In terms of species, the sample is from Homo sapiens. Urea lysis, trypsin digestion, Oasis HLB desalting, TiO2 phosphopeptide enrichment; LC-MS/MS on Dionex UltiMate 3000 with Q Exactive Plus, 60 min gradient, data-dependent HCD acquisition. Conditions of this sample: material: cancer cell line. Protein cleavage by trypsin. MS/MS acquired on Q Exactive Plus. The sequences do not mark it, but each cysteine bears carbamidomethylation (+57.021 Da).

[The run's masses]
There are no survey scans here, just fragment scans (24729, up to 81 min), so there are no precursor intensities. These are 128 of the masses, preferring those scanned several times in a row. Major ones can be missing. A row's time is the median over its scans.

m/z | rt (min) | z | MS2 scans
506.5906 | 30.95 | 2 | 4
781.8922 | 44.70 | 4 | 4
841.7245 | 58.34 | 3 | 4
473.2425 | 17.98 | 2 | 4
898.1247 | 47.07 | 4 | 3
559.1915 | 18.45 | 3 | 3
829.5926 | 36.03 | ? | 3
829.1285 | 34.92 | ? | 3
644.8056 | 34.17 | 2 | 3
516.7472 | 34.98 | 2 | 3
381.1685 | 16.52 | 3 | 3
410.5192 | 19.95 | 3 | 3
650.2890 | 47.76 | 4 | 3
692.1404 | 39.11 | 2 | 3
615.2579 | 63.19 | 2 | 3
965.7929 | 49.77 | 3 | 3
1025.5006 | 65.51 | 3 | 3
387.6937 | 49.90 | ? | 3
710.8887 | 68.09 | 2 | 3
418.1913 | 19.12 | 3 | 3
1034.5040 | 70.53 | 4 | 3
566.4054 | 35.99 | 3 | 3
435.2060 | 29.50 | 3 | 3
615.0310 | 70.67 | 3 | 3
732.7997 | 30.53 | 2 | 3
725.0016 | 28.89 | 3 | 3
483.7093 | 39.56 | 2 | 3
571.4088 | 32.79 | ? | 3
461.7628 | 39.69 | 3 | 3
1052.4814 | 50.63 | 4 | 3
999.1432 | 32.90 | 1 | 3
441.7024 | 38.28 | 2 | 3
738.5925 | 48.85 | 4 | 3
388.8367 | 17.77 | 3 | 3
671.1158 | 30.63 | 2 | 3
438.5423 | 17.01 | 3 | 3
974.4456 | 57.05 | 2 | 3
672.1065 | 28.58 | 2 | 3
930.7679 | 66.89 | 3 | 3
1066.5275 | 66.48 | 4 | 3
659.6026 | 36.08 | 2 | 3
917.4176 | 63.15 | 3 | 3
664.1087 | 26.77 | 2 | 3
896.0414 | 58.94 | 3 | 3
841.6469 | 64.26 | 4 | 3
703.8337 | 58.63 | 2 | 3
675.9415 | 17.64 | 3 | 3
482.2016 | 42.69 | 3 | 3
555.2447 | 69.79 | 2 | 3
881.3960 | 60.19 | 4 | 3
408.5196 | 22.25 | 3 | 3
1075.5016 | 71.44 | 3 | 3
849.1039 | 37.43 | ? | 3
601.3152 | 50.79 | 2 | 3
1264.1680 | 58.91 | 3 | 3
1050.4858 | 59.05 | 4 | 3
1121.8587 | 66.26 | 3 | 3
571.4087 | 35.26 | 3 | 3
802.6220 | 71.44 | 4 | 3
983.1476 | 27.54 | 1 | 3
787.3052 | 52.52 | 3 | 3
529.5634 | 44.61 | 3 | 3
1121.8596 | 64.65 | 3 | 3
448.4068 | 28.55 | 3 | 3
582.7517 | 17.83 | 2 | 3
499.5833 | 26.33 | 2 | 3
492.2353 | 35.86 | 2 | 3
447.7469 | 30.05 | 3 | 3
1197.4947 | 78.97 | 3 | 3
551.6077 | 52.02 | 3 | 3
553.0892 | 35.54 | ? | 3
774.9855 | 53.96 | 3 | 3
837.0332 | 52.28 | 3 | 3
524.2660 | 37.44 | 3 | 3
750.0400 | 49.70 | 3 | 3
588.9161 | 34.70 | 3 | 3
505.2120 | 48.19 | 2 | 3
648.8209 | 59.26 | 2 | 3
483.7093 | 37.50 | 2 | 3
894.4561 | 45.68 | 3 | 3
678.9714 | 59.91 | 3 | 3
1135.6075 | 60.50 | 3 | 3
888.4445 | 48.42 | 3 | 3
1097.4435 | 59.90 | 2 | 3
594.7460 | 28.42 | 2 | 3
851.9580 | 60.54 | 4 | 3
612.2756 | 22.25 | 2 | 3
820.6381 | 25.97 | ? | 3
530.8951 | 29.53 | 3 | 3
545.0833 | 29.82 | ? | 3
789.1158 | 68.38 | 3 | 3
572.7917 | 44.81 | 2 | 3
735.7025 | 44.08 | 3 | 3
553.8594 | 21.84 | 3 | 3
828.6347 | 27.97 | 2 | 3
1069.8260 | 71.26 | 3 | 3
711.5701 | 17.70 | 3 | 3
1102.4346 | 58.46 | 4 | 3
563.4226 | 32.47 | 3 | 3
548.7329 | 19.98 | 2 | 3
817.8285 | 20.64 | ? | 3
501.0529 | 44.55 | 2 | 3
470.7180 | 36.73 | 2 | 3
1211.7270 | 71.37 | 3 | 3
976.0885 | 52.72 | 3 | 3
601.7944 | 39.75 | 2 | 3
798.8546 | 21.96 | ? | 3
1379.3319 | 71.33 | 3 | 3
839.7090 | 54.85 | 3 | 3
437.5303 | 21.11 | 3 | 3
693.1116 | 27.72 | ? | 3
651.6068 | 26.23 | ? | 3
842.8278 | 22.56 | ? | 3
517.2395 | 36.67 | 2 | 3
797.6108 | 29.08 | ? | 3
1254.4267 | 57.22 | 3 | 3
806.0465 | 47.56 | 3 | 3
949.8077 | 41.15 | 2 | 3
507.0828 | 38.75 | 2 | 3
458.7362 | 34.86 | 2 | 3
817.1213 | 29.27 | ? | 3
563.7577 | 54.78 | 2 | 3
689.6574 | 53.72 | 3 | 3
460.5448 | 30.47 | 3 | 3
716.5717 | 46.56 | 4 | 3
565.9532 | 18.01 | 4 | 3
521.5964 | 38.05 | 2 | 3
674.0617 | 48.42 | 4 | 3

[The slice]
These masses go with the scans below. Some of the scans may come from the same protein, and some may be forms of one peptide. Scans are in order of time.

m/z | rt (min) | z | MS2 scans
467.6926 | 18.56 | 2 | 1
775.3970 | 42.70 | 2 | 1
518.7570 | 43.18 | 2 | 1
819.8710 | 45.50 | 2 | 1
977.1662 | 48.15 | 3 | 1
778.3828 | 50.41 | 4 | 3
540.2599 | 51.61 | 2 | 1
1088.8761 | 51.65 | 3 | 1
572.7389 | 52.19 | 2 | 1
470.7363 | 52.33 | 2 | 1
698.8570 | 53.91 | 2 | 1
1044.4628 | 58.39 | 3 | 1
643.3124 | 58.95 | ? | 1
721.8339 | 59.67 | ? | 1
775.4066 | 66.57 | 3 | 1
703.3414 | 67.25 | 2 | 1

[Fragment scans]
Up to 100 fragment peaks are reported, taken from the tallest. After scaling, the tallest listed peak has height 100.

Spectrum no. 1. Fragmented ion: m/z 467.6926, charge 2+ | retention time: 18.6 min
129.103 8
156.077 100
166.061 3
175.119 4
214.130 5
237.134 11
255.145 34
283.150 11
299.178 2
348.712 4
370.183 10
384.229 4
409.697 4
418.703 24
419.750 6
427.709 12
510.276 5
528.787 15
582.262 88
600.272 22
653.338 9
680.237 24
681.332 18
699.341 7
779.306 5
Peaks accounted for: 156.077: y1, 214.130: b2, 237.134: y2-H2O, 255.145: y2, 283.150: b3-H2O, 370.183: b4-H3PO4, 418.703: precursor-H3PO4^2, 582.262: b6-H3PO4, 680.237: b6, 681.332: b7-H3PO4, 779.306: b7
Rank 1: RGSS(ph)PDVH
Estimated confidence: toss-up
Competing matches: RGS(ph)SPDVH (toss-up)

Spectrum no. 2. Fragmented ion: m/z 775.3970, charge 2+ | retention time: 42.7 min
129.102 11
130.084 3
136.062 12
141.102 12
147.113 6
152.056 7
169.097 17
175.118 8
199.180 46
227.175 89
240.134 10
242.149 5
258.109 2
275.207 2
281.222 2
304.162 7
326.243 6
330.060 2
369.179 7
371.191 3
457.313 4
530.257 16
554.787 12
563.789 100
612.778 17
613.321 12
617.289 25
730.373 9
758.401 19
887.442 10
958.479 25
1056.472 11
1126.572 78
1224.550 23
Peaks accounted for: 129.102: y1-H2O, 130.084: y1-NH3, 141.102: internal PA-CO, 147.113: y1, 169.097: internal PA, 199.180: a2, 227.175: b2, 240.134: internal PAA, 258.109: internal AEG, 275.207: y2, 326.243: b3, 369.179: internal PAAE, 457.313: y4-H3PO4, 563.789: y11-H3PO4^2, 612.778: y11^2, 613.321: y12-H3PO4^2, 758.401: y7-H3PO4, 887.442: y8-H3PO4, 958.479: y9-H3PO4, 1126.572: y11-H3PO4, 1224.550: y11
Rank 1: LLVPAAEGEDS(ph)LKK
Estimated confidence: near certain

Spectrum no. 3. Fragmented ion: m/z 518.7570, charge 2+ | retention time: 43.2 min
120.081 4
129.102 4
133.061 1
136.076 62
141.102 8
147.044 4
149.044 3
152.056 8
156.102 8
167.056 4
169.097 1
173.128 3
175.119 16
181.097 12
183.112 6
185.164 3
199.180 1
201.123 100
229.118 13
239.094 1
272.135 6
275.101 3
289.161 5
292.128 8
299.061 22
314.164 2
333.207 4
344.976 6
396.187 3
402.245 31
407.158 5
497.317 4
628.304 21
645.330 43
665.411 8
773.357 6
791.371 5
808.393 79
Peaks accounted for: 136.076: immonium Y, 175.119: y1, 201.123: a2, 229.118: b2, 272.135: y2-NH3, 289.161: y2, 292.128: internal YQ, 314.164: y5-H2O^2, 396.187: y6-NH3^2, 402.245: y3, 407.158: internal YQD, 628.304: y5-NH3, 645.330: y5, 791.371: y6-NH3, 808.393: y6
Rank 1: DIYQDLNR
Estimated confidence: near certain

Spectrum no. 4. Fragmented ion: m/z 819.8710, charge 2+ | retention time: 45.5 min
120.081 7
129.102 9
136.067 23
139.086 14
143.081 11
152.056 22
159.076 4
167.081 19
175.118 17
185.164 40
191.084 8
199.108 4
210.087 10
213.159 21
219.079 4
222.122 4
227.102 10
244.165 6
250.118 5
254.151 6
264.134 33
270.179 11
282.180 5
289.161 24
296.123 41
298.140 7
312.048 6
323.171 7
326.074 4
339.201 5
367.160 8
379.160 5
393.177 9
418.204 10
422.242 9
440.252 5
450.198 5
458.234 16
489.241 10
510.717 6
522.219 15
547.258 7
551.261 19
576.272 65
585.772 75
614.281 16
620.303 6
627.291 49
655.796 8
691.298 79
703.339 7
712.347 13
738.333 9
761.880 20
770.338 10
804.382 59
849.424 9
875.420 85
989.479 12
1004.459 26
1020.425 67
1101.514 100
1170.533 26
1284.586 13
Peaks accounted for: 159.076: internal GT, 175.118: y1, 185.164: a2, 199.108: internal PE-CO, 213.159: b2, 227.102: internal PE, 270.179: b3, 289.161: y2, 298.140: internal PEA, 326.074: internal GTS(ph), 418.204: y3, 440.252: b5-H3PO4, 489.241: y4, 551.261: y10^2, 576.272: y5, 585.772: y11-H3PO4^2, 691.298: y6, 770.338: y14^2, 804.382: y7, 875.420: y8, 1004.459: y9, 1101.514: y10, 1170.533: y11-H3PO4
Rank 1: VLGTS(ph)PEAIDSAENR
Estimated confidence: near certain

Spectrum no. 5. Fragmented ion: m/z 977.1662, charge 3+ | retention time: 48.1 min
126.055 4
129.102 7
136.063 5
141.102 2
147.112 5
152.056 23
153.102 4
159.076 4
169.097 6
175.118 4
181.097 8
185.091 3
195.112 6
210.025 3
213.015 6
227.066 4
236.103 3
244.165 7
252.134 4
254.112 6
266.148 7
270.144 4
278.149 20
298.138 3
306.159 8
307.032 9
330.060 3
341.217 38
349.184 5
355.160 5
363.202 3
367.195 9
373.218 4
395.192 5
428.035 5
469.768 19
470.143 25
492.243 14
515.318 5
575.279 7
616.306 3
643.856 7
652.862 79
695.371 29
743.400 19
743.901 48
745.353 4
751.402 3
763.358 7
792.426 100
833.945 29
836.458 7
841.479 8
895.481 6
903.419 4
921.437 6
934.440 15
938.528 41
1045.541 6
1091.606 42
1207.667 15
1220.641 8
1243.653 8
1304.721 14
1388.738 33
Peaks accounted for: 129.102: y1-H2O, 147.112: y1, 159.076: b2, 252.134: internal PAT-H2O, 266.148: internal PPA, 270.144: internal PAT, 367.195: internal PATP, 469.768: y10^2, 515.318: y5, 643.856: y14-H2O^2, 652.862: y14^2, 841.479: y9, 938.528: y10, 1207.667: y13, 1304.721: y14, 1388.738: y15-NH3
Rank 1: SAAPSS(ph)PGSPRPALPATPPATPPAASPSALK
Estimated confidence: long shot
Competing matches: SAAPS(ph)SPGSPRPALPATPPATPPAASPSALK (long shot); SAAPSSPGS(ph)PRPALPATPPATPPAASPSALK (long shot); SAAPSSPGSPRPALPAT(ph)PPATPPAASPSALK (long shot)

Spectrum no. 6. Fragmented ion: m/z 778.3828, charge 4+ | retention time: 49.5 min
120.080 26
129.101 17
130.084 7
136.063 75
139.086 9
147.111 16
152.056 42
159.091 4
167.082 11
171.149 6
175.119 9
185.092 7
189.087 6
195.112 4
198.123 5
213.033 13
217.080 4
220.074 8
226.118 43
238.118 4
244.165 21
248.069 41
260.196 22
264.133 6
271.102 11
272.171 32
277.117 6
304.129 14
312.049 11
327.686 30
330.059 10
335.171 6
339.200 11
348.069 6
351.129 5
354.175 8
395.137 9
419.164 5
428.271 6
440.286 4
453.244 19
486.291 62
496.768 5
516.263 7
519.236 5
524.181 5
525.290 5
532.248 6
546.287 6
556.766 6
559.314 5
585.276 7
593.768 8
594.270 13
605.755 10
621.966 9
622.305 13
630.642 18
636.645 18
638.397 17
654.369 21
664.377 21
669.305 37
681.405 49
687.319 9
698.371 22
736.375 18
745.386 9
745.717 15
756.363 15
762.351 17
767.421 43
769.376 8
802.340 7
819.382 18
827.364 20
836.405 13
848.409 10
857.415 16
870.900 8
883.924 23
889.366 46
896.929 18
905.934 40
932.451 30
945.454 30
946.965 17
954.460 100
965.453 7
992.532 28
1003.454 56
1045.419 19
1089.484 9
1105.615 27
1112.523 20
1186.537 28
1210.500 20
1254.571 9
Peaks accounted for: 159.091: immonium W, 175.119: y1, 272.171: y2, 327.686: y5^2, 339.200: internal PQL, 354.175: internal PQGA, 428.271: y3, 453.244: internal PQGAV, 496.768: b9^2, 519.236: y8^2, 654.369: y5, 669.305: y18^3, 767.421: b7, 827.364: y14^2, 857.415: y16-H3PO4^2, 905.934: y17-H3PO4^2, 954.460: y18-H3PO4^2, 992.532: b9, 1003.454: y18^2, 1105.615: b10
Rank 1: KWPQGAVPQLPPSAPATSEMTTT(ph)PERPR
Estimated confidence: long shot
Competing matches: KWPQGAVPQLPPSAPATS(ph)EMTTTPERPR (long shot); KWPQGAVPQLPPSAPAT(ph)SEMTTTPERPR (long shot); KWPQGAVPQLPPSAPATSEMT(ph)TTPERPR (long shot)

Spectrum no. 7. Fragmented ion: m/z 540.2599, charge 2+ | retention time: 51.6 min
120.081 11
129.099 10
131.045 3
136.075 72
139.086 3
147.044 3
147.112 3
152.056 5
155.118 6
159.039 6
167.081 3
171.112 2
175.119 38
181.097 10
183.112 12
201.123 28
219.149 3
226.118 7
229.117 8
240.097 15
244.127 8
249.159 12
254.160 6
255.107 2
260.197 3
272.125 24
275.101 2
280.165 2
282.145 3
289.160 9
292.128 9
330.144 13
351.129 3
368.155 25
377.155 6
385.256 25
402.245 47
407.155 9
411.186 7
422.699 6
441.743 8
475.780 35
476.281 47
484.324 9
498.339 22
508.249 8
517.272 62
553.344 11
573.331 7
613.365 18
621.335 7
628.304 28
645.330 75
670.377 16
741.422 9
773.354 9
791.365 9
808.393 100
Compared with scan 3, this peptide measures about 43.01 Da heavier. Recurring here: that scan's y1, y2, y3, y5 and y6. Shifted by that mass: scan 3's b2 to 272.125.
Peaks accounted for: 131.045: a1, 136.075: immonium Y, 159.039: b1, 175.119: y1, 201.123: internal DL-CO, 229.117: internal DL, 244.127: a2, 272.125: b2, 289.160: y2, 292.128: internal YQ, 402.245: y3, 407.155: internal YQD, 517.272: y4, 628.304: y5-NH3, 645.330: y5, 808.393: y6
Rank 1: (carb)-DIYQDLNR
Estimated confidence: very likely

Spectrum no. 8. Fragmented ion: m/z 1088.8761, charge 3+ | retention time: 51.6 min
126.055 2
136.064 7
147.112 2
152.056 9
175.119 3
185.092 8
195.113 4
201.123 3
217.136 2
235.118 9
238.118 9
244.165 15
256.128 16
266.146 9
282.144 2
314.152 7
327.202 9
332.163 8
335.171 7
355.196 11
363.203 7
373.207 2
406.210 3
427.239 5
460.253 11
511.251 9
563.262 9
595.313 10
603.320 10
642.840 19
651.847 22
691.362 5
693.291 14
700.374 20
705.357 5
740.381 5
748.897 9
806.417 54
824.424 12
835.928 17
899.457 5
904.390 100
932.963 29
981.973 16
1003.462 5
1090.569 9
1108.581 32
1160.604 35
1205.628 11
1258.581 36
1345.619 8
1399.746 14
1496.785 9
Peaks accounted for: 147.112: y1, 185.092: internal SP, 195.113: internal PP, 201.123: internal SL, 217.136: a2, 235.118: internal PH, 238.118: internal PAS-H2O, 244.165: y2, 256.128: internal PAS, 314.152: b3-H2O, 332.163: b3, 355.196: internal PSAV, 363.203: internal PPPA, 427.239: b4-H2O, 460.253: internal PPPPA, 511.251: internal PPASAS, 595.313: y6-H3PO4, 603.320: b11^2, 642.840: b12-H2O^2, 651.847: b12^2, 691.362: b13-H2O^2, 693.291: y6, 700.374: b13^2, 740.381: b14-NH3^2, 748.897: b14^2, 806.417: y8-H3PO4, 835.928: y18-H3PO4^2, 904.390: y8, 981.973: y20^2, 1003.462: y9, 1090.569: b10-H2O, 1108.581: b10, 1160.604: y12-H3PO4, 1205.628: b11, 1258.581: y12, 1345.619: y13, 1399.746: b13, 1496.785: b14
Rank 1: LMSLLTSPHQPPPPPPASASPSAVPNGPQS(ph)PK
Estimated confidence: very likely

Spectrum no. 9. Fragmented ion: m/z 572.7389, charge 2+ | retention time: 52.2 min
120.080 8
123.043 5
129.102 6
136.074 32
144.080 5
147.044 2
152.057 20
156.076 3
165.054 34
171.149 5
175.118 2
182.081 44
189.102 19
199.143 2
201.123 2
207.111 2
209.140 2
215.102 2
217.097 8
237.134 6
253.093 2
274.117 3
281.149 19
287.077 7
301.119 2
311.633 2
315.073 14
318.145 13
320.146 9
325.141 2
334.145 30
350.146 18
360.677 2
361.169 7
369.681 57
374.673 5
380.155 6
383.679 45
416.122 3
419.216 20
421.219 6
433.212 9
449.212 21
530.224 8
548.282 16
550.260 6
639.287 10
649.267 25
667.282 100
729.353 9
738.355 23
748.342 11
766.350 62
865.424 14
Peaks accounted for: 120.080: immonium F, 136.074: immonium Y, 171.149: internal VV-CO, 182.081: y1, 199.143: internal VV, 209.140: internal HV-CO, 217.097: b2-H3PO4, 237.134: internal HV, 253.093: internal DH, 281.149: y2, 287.077: a2, 315.073: b2, 318.145: b3-H3PO4, 334.145: b6-H3PO4^2, 350.146: internal PDH, 383.679: b7-H3PO4^2, 416.122: b3, 433.212: b8-H3PO4^2, 449.212: internal PDHV, 530.224: b5-H3PO4, 548.282: internal PDHVV, 667.282: b6-H3PO4, 729.353: y6, 766.350: b7-H3PO4, 865.424: b8-H3PO4
Rank 1: S(ph)FTPDHVVY
Estimated confidence: near certain

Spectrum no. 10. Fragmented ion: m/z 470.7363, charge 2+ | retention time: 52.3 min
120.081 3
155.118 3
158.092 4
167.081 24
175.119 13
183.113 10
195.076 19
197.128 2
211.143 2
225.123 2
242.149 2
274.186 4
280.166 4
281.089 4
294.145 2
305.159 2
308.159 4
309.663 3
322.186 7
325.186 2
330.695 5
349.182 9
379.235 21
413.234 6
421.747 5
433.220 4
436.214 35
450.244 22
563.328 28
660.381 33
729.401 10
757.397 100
Peaks accounted for: 120.081: immonium F, 158.092: y1-NH3, 175.119: y1, 183.113: b2-H3PO4, 280.166: b3-H3PO4, 281.089: b2, 305.159: y2-NH3, 322.186: y2, 330.695: y5^2, 421.747: precursor-H3PO4^2, 433.220: y3-NH3, 450.244: y3, 563.328: y4, 660.381: y5, 729.401: y6-H3PO4
Rank 1: IS(ph)PLQFR
Estimated confidence: toss-up
Competing matches: LS(ph)PLQFR (toss-up)

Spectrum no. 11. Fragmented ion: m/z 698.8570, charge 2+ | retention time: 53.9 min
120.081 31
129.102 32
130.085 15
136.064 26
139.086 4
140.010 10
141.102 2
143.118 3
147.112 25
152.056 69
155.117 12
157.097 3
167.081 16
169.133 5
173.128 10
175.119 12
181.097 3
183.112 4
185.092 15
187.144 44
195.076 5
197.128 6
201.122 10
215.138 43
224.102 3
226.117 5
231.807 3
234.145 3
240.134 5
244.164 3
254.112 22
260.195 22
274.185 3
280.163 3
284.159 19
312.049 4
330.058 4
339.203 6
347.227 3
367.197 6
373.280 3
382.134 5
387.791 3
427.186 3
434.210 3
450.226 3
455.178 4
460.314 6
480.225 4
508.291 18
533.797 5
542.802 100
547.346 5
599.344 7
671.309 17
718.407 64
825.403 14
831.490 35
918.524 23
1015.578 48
Peaks accounted for: 129.102: y1-H2O, 130.085: y1-NH3, 147.112: y1, 157.097: internal PS-CO, 167.081: internal PS-H2O, 173.128: internal SL-CO, 183.112: internal SL-H2O, 185.092: internal PS, 187.144: a2, 197.128: b2-H2O, 201.122: internal SL, 215.138: b2, 260.195: y2, 284.159: b3-H3PO4, 373.280: y3, 382.134: b3, 460.314: y4, 508.291: y10^2, 542.802: y11-H3PO4^2, 547.346: y5, 599.344: y12-H3PO4^2, 718.407: y7, 831.490: y8, 918.524: y9, 1015.578: y10
Rank 1: TLS(ph)PSLGNSSILK
Estimated confidence: near certain

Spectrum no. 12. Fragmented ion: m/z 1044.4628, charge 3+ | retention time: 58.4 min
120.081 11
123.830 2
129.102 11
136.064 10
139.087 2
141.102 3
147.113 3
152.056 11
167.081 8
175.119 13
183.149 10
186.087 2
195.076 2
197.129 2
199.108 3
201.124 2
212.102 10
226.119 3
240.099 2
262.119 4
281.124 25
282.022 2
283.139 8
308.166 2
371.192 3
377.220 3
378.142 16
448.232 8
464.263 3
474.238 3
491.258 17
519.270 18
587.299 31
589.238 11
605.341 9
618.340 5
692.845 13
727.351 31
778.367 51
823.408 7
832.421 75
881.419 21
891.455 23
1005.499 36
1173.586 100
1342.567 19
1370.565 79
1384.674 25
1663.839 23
Peaks accounted for: 167.081: b2-H2O, 175.119: y1, 186.087: internal AN, 197.129: internal VP, 212.102: internal PN, 283.139: internal NPA, 378.142: internal PIS(ph), 448.232: y3, 519.270: y4, 587.299: y10^2, 589.238: internal PIS(ph)PN, 605.341: b6, 618.340: y5, 692.845: y12^2, 727.351: y13-H3PO4^2, 778.367: y6, 832.421: y15-H3PO4^2, 881.419: y15^2, 891.455: y7, 1005.499: y8, 1173.586: y10, 1342.567: b24^2, 1370.565: b12, 1384.674: y12, 1663.839: y15-H3PO4
Rank 1: SPGHILCCECGVPIS(ph)PNPANICVACLR
Estimated confidence: very likely

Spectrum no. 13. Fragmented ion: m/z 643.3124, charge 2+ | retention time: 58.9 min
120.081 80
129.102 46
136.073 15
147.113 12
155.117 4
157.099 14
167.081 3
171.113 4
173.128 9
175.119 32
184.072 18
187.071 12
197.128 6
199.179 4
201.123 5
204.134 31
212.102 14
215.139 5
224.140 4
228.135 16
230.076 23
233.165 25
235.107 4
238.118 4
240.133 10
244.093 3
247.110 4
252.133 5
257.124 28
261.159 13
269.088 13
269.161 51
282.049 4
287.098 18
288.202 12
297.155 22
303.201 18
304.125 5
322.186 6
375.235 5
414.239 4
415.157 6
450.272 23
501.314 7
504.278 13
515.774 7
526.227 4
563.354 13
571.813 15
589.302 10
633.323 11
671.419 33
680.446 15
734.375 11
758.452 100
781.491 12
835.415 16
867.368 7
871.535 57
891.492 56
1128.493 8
Peaks accounted for: 120.081: immonium F, 129.102: y1-H2O, 147.113: y1, 184.072: b2-H3PO4, 204.134: y2, 228.135: internal LGG, 230.076: internal GGD, 282.049: b2, 297.155: b3-H3PO4, 303.201: y3, 450.272: y4, 526.227: b6-H3PO4, 563.354: y5, 891.492: y9
Rank 1: NS(ph)LGGDVLFVGK
Estimated confidence: near certain

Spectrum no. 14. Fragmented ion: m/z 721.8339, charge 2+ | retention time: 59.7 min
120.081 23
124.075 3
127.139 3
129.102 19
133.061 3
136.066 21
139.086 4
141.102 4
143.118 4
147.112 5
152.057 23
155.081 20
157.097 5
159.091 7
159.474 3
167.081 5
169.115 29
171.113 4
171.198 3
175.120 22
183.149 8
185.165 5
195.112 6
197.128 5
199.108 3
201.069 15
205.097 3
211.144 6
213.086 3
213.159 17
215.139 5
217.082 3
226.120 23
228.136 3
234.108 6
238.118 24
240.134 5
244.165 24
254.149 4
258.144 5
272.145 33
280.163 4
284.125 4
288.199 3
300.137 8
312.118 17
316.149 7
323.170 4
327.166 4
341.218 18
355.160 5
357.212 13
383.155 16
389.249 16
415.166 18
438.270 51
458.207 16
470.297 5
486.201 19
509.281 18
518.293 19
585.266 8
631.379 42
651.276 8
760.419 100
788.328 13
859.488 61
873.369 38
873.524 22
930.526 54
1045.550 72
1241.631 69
Peaks accounted for: 175.120: y1, 201.069: b2-H3PO4, 288.199: y2, 300.137: b3-H3PO4, 389.249: y3, 415.166: b4-H3PO4, 486.201: b5-H3PO4, 518.293: y4, 585.266: b6-H3PO4, 631.379: y5, 760.419: y6, 859.488: y7, 930.526: y8, 1045.550: y9
Rank 1: MS(ph)VDAVEIETLR
Estimated confidence: near certain

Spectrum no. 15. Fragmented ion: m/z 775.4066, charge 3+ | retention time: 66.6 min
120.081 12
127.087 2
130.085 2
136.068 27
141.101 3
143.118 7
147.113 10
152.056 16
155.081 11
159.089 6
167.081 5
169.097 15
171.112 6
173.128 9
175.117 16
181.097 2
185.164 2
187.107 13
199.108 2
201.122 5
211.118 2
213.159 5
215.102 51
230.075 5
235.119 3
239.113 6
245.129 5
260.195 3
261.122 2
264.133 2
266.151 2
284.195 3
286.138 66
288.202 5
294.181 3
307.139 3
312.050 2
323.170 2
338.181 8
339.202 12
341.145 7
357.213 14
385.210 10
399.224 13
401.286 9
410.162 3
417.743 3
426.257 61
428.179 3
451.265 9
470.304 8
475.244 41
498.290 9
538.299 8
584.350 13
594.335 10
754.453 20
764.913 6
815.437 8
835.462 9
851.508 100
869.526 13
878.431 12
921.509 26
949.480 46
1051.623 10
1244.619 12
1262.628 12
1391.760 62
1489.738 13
Peaks accounted for: 127.087: internal PG-CO, 143.118: internal AV-CO, 155.081: internal PG, 171.112: internal AV, 173.128: internal VT-CO, 175.117: y1, 185.164: internal VL-CO, 187.107: a2, 201.122: internal VT, 211.118: internal TH-CO, 213.159: internal VL, 215.102: b2, 235.119: internal HP, 239.113: internal TH, 284.195: internal AVL, 286.138: b3, 288.202: y2, 338.181: internal VTH, 341.145: internal PGAD, 357.213: a4, 385.210: b4, 399.224: internal DAVL, 401.286: y3, 426.257: y8-H3PO4^2, 451.265: internal LVTH, 470.304: y4-H3PO4, 475.244: y8^2, 498.290: b5, 584.350: y5-H3PO4, 754.453: y7-H3PO4, 764.913: y15-H3PO4^2, 815.437: y16-H3PO4^2, 835.462: b8, 851.508: y8-H3PO4, 921.509: y18-H3PO4^2, 949.480: y8, 1051.623: y10-H3PO4, 1244.619: b13-H2O, 1262.628: b13, 1391.760: y14-H3PO4, 1489.738: y14
Rank 1: VDAVLVTHPGADSLPGLNS(ph)LLR
Estimated confidence: near certain

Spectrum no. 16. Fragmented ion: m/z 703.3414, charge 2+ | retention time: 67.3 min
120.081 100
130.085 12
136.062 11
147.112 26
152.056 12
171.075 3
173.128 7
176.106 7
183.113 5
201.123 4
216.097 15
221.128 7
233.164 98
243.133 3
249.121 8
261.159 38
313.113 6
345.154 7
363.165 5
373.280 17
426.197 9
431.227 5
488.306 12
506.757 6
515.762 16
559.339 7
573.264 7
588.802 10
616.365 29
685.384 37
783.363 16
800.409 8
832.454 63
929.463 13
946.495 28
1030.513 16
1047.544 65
Peaks accounted for: 120.081: immonium F, 130.085: y1-NH3, 147.112: y1, 216.097: internal TN, 221.128: internal FT-CO, 233.164: a2, 249.121: internal FT, 261.159: b2, 345.154: internal FTN-H2O, 363.165: internal FTN, 373.280: y3, 488.306: y4, 559.339: y5, 573.264: y10^2, 616.365: y6, 685.384: y7-H3PO4, 783.363: y7, 832.454: y8-H3PO4, 946.495: y9-H3PO4, 1047.544: y10-H3PO4
Rank 1: LFTNFS(ph)GADLLK
Estimated confidence: near certain

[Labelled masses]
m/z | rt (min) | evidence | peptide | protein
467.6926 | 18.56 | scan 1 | RGSS(ph)PDVH (site uncertain) | CAVIN1
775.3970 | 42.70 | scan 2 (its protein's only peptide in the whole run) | LLVPAAEGEDS(ph)LKK | QKI (rests on one peptide)
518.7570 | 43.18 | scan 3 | DIYQDLNR | MSH2
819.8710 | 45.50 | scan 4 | VLGTS(ph)PEAIDSAENR | CAD
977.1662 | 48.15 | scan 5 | SAAPSS(ph)PGSPRPALPATPPATPPAASPSALK (only a guess) | CDT1, if the peptide is right
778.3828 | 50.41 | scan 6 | KWPQGAVPQLPPSAPATSEMTTT(ph)PERPR (only a guess) | CAD, if the peptide is right
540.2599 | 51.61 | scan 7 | (carb)-DIYQDLNR | MSH2
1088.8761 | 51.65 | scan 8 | LMSLLTSPHQPPPPPPASASPSAVPNGPQS(ph)PK | FNBP1
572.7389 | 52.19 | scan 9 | S(ph)FTPDHVVY | CAVIN1
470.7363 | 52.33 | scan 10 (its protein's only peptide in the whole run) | IS(ph)PLQFR (I or L uncertain) | COPA (or a close relative) (rests on one peptide)
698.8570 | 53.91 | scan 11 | TLS(ph)PSLGNSSILK | NUP153
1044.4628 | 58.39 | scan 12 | SPGHILCCECGVPIS(ph)PNPANICVACLR | NMD3
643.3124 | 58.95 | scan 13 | NS(ph)LGGDVLFVGK | XRN2
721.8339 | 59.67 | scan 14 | MS(ph)VDAVEIETLR | GTF2I
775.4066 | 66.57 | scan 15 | VDAVLVTHPGADSLPGLNS(ph)LLR | MAP1S
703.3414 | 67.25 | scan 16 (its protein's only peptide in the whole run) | LFTNFS(ph)GADLLK | TFCP2 (rests on one peptide)

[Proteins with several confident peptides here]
- Scans 1 and 9: 2 peptides of Caveolae-associated protein 1 (CAVIN1, Q6NZI2). These scans cover residues 300-308 and 363-370 of its 390 residues.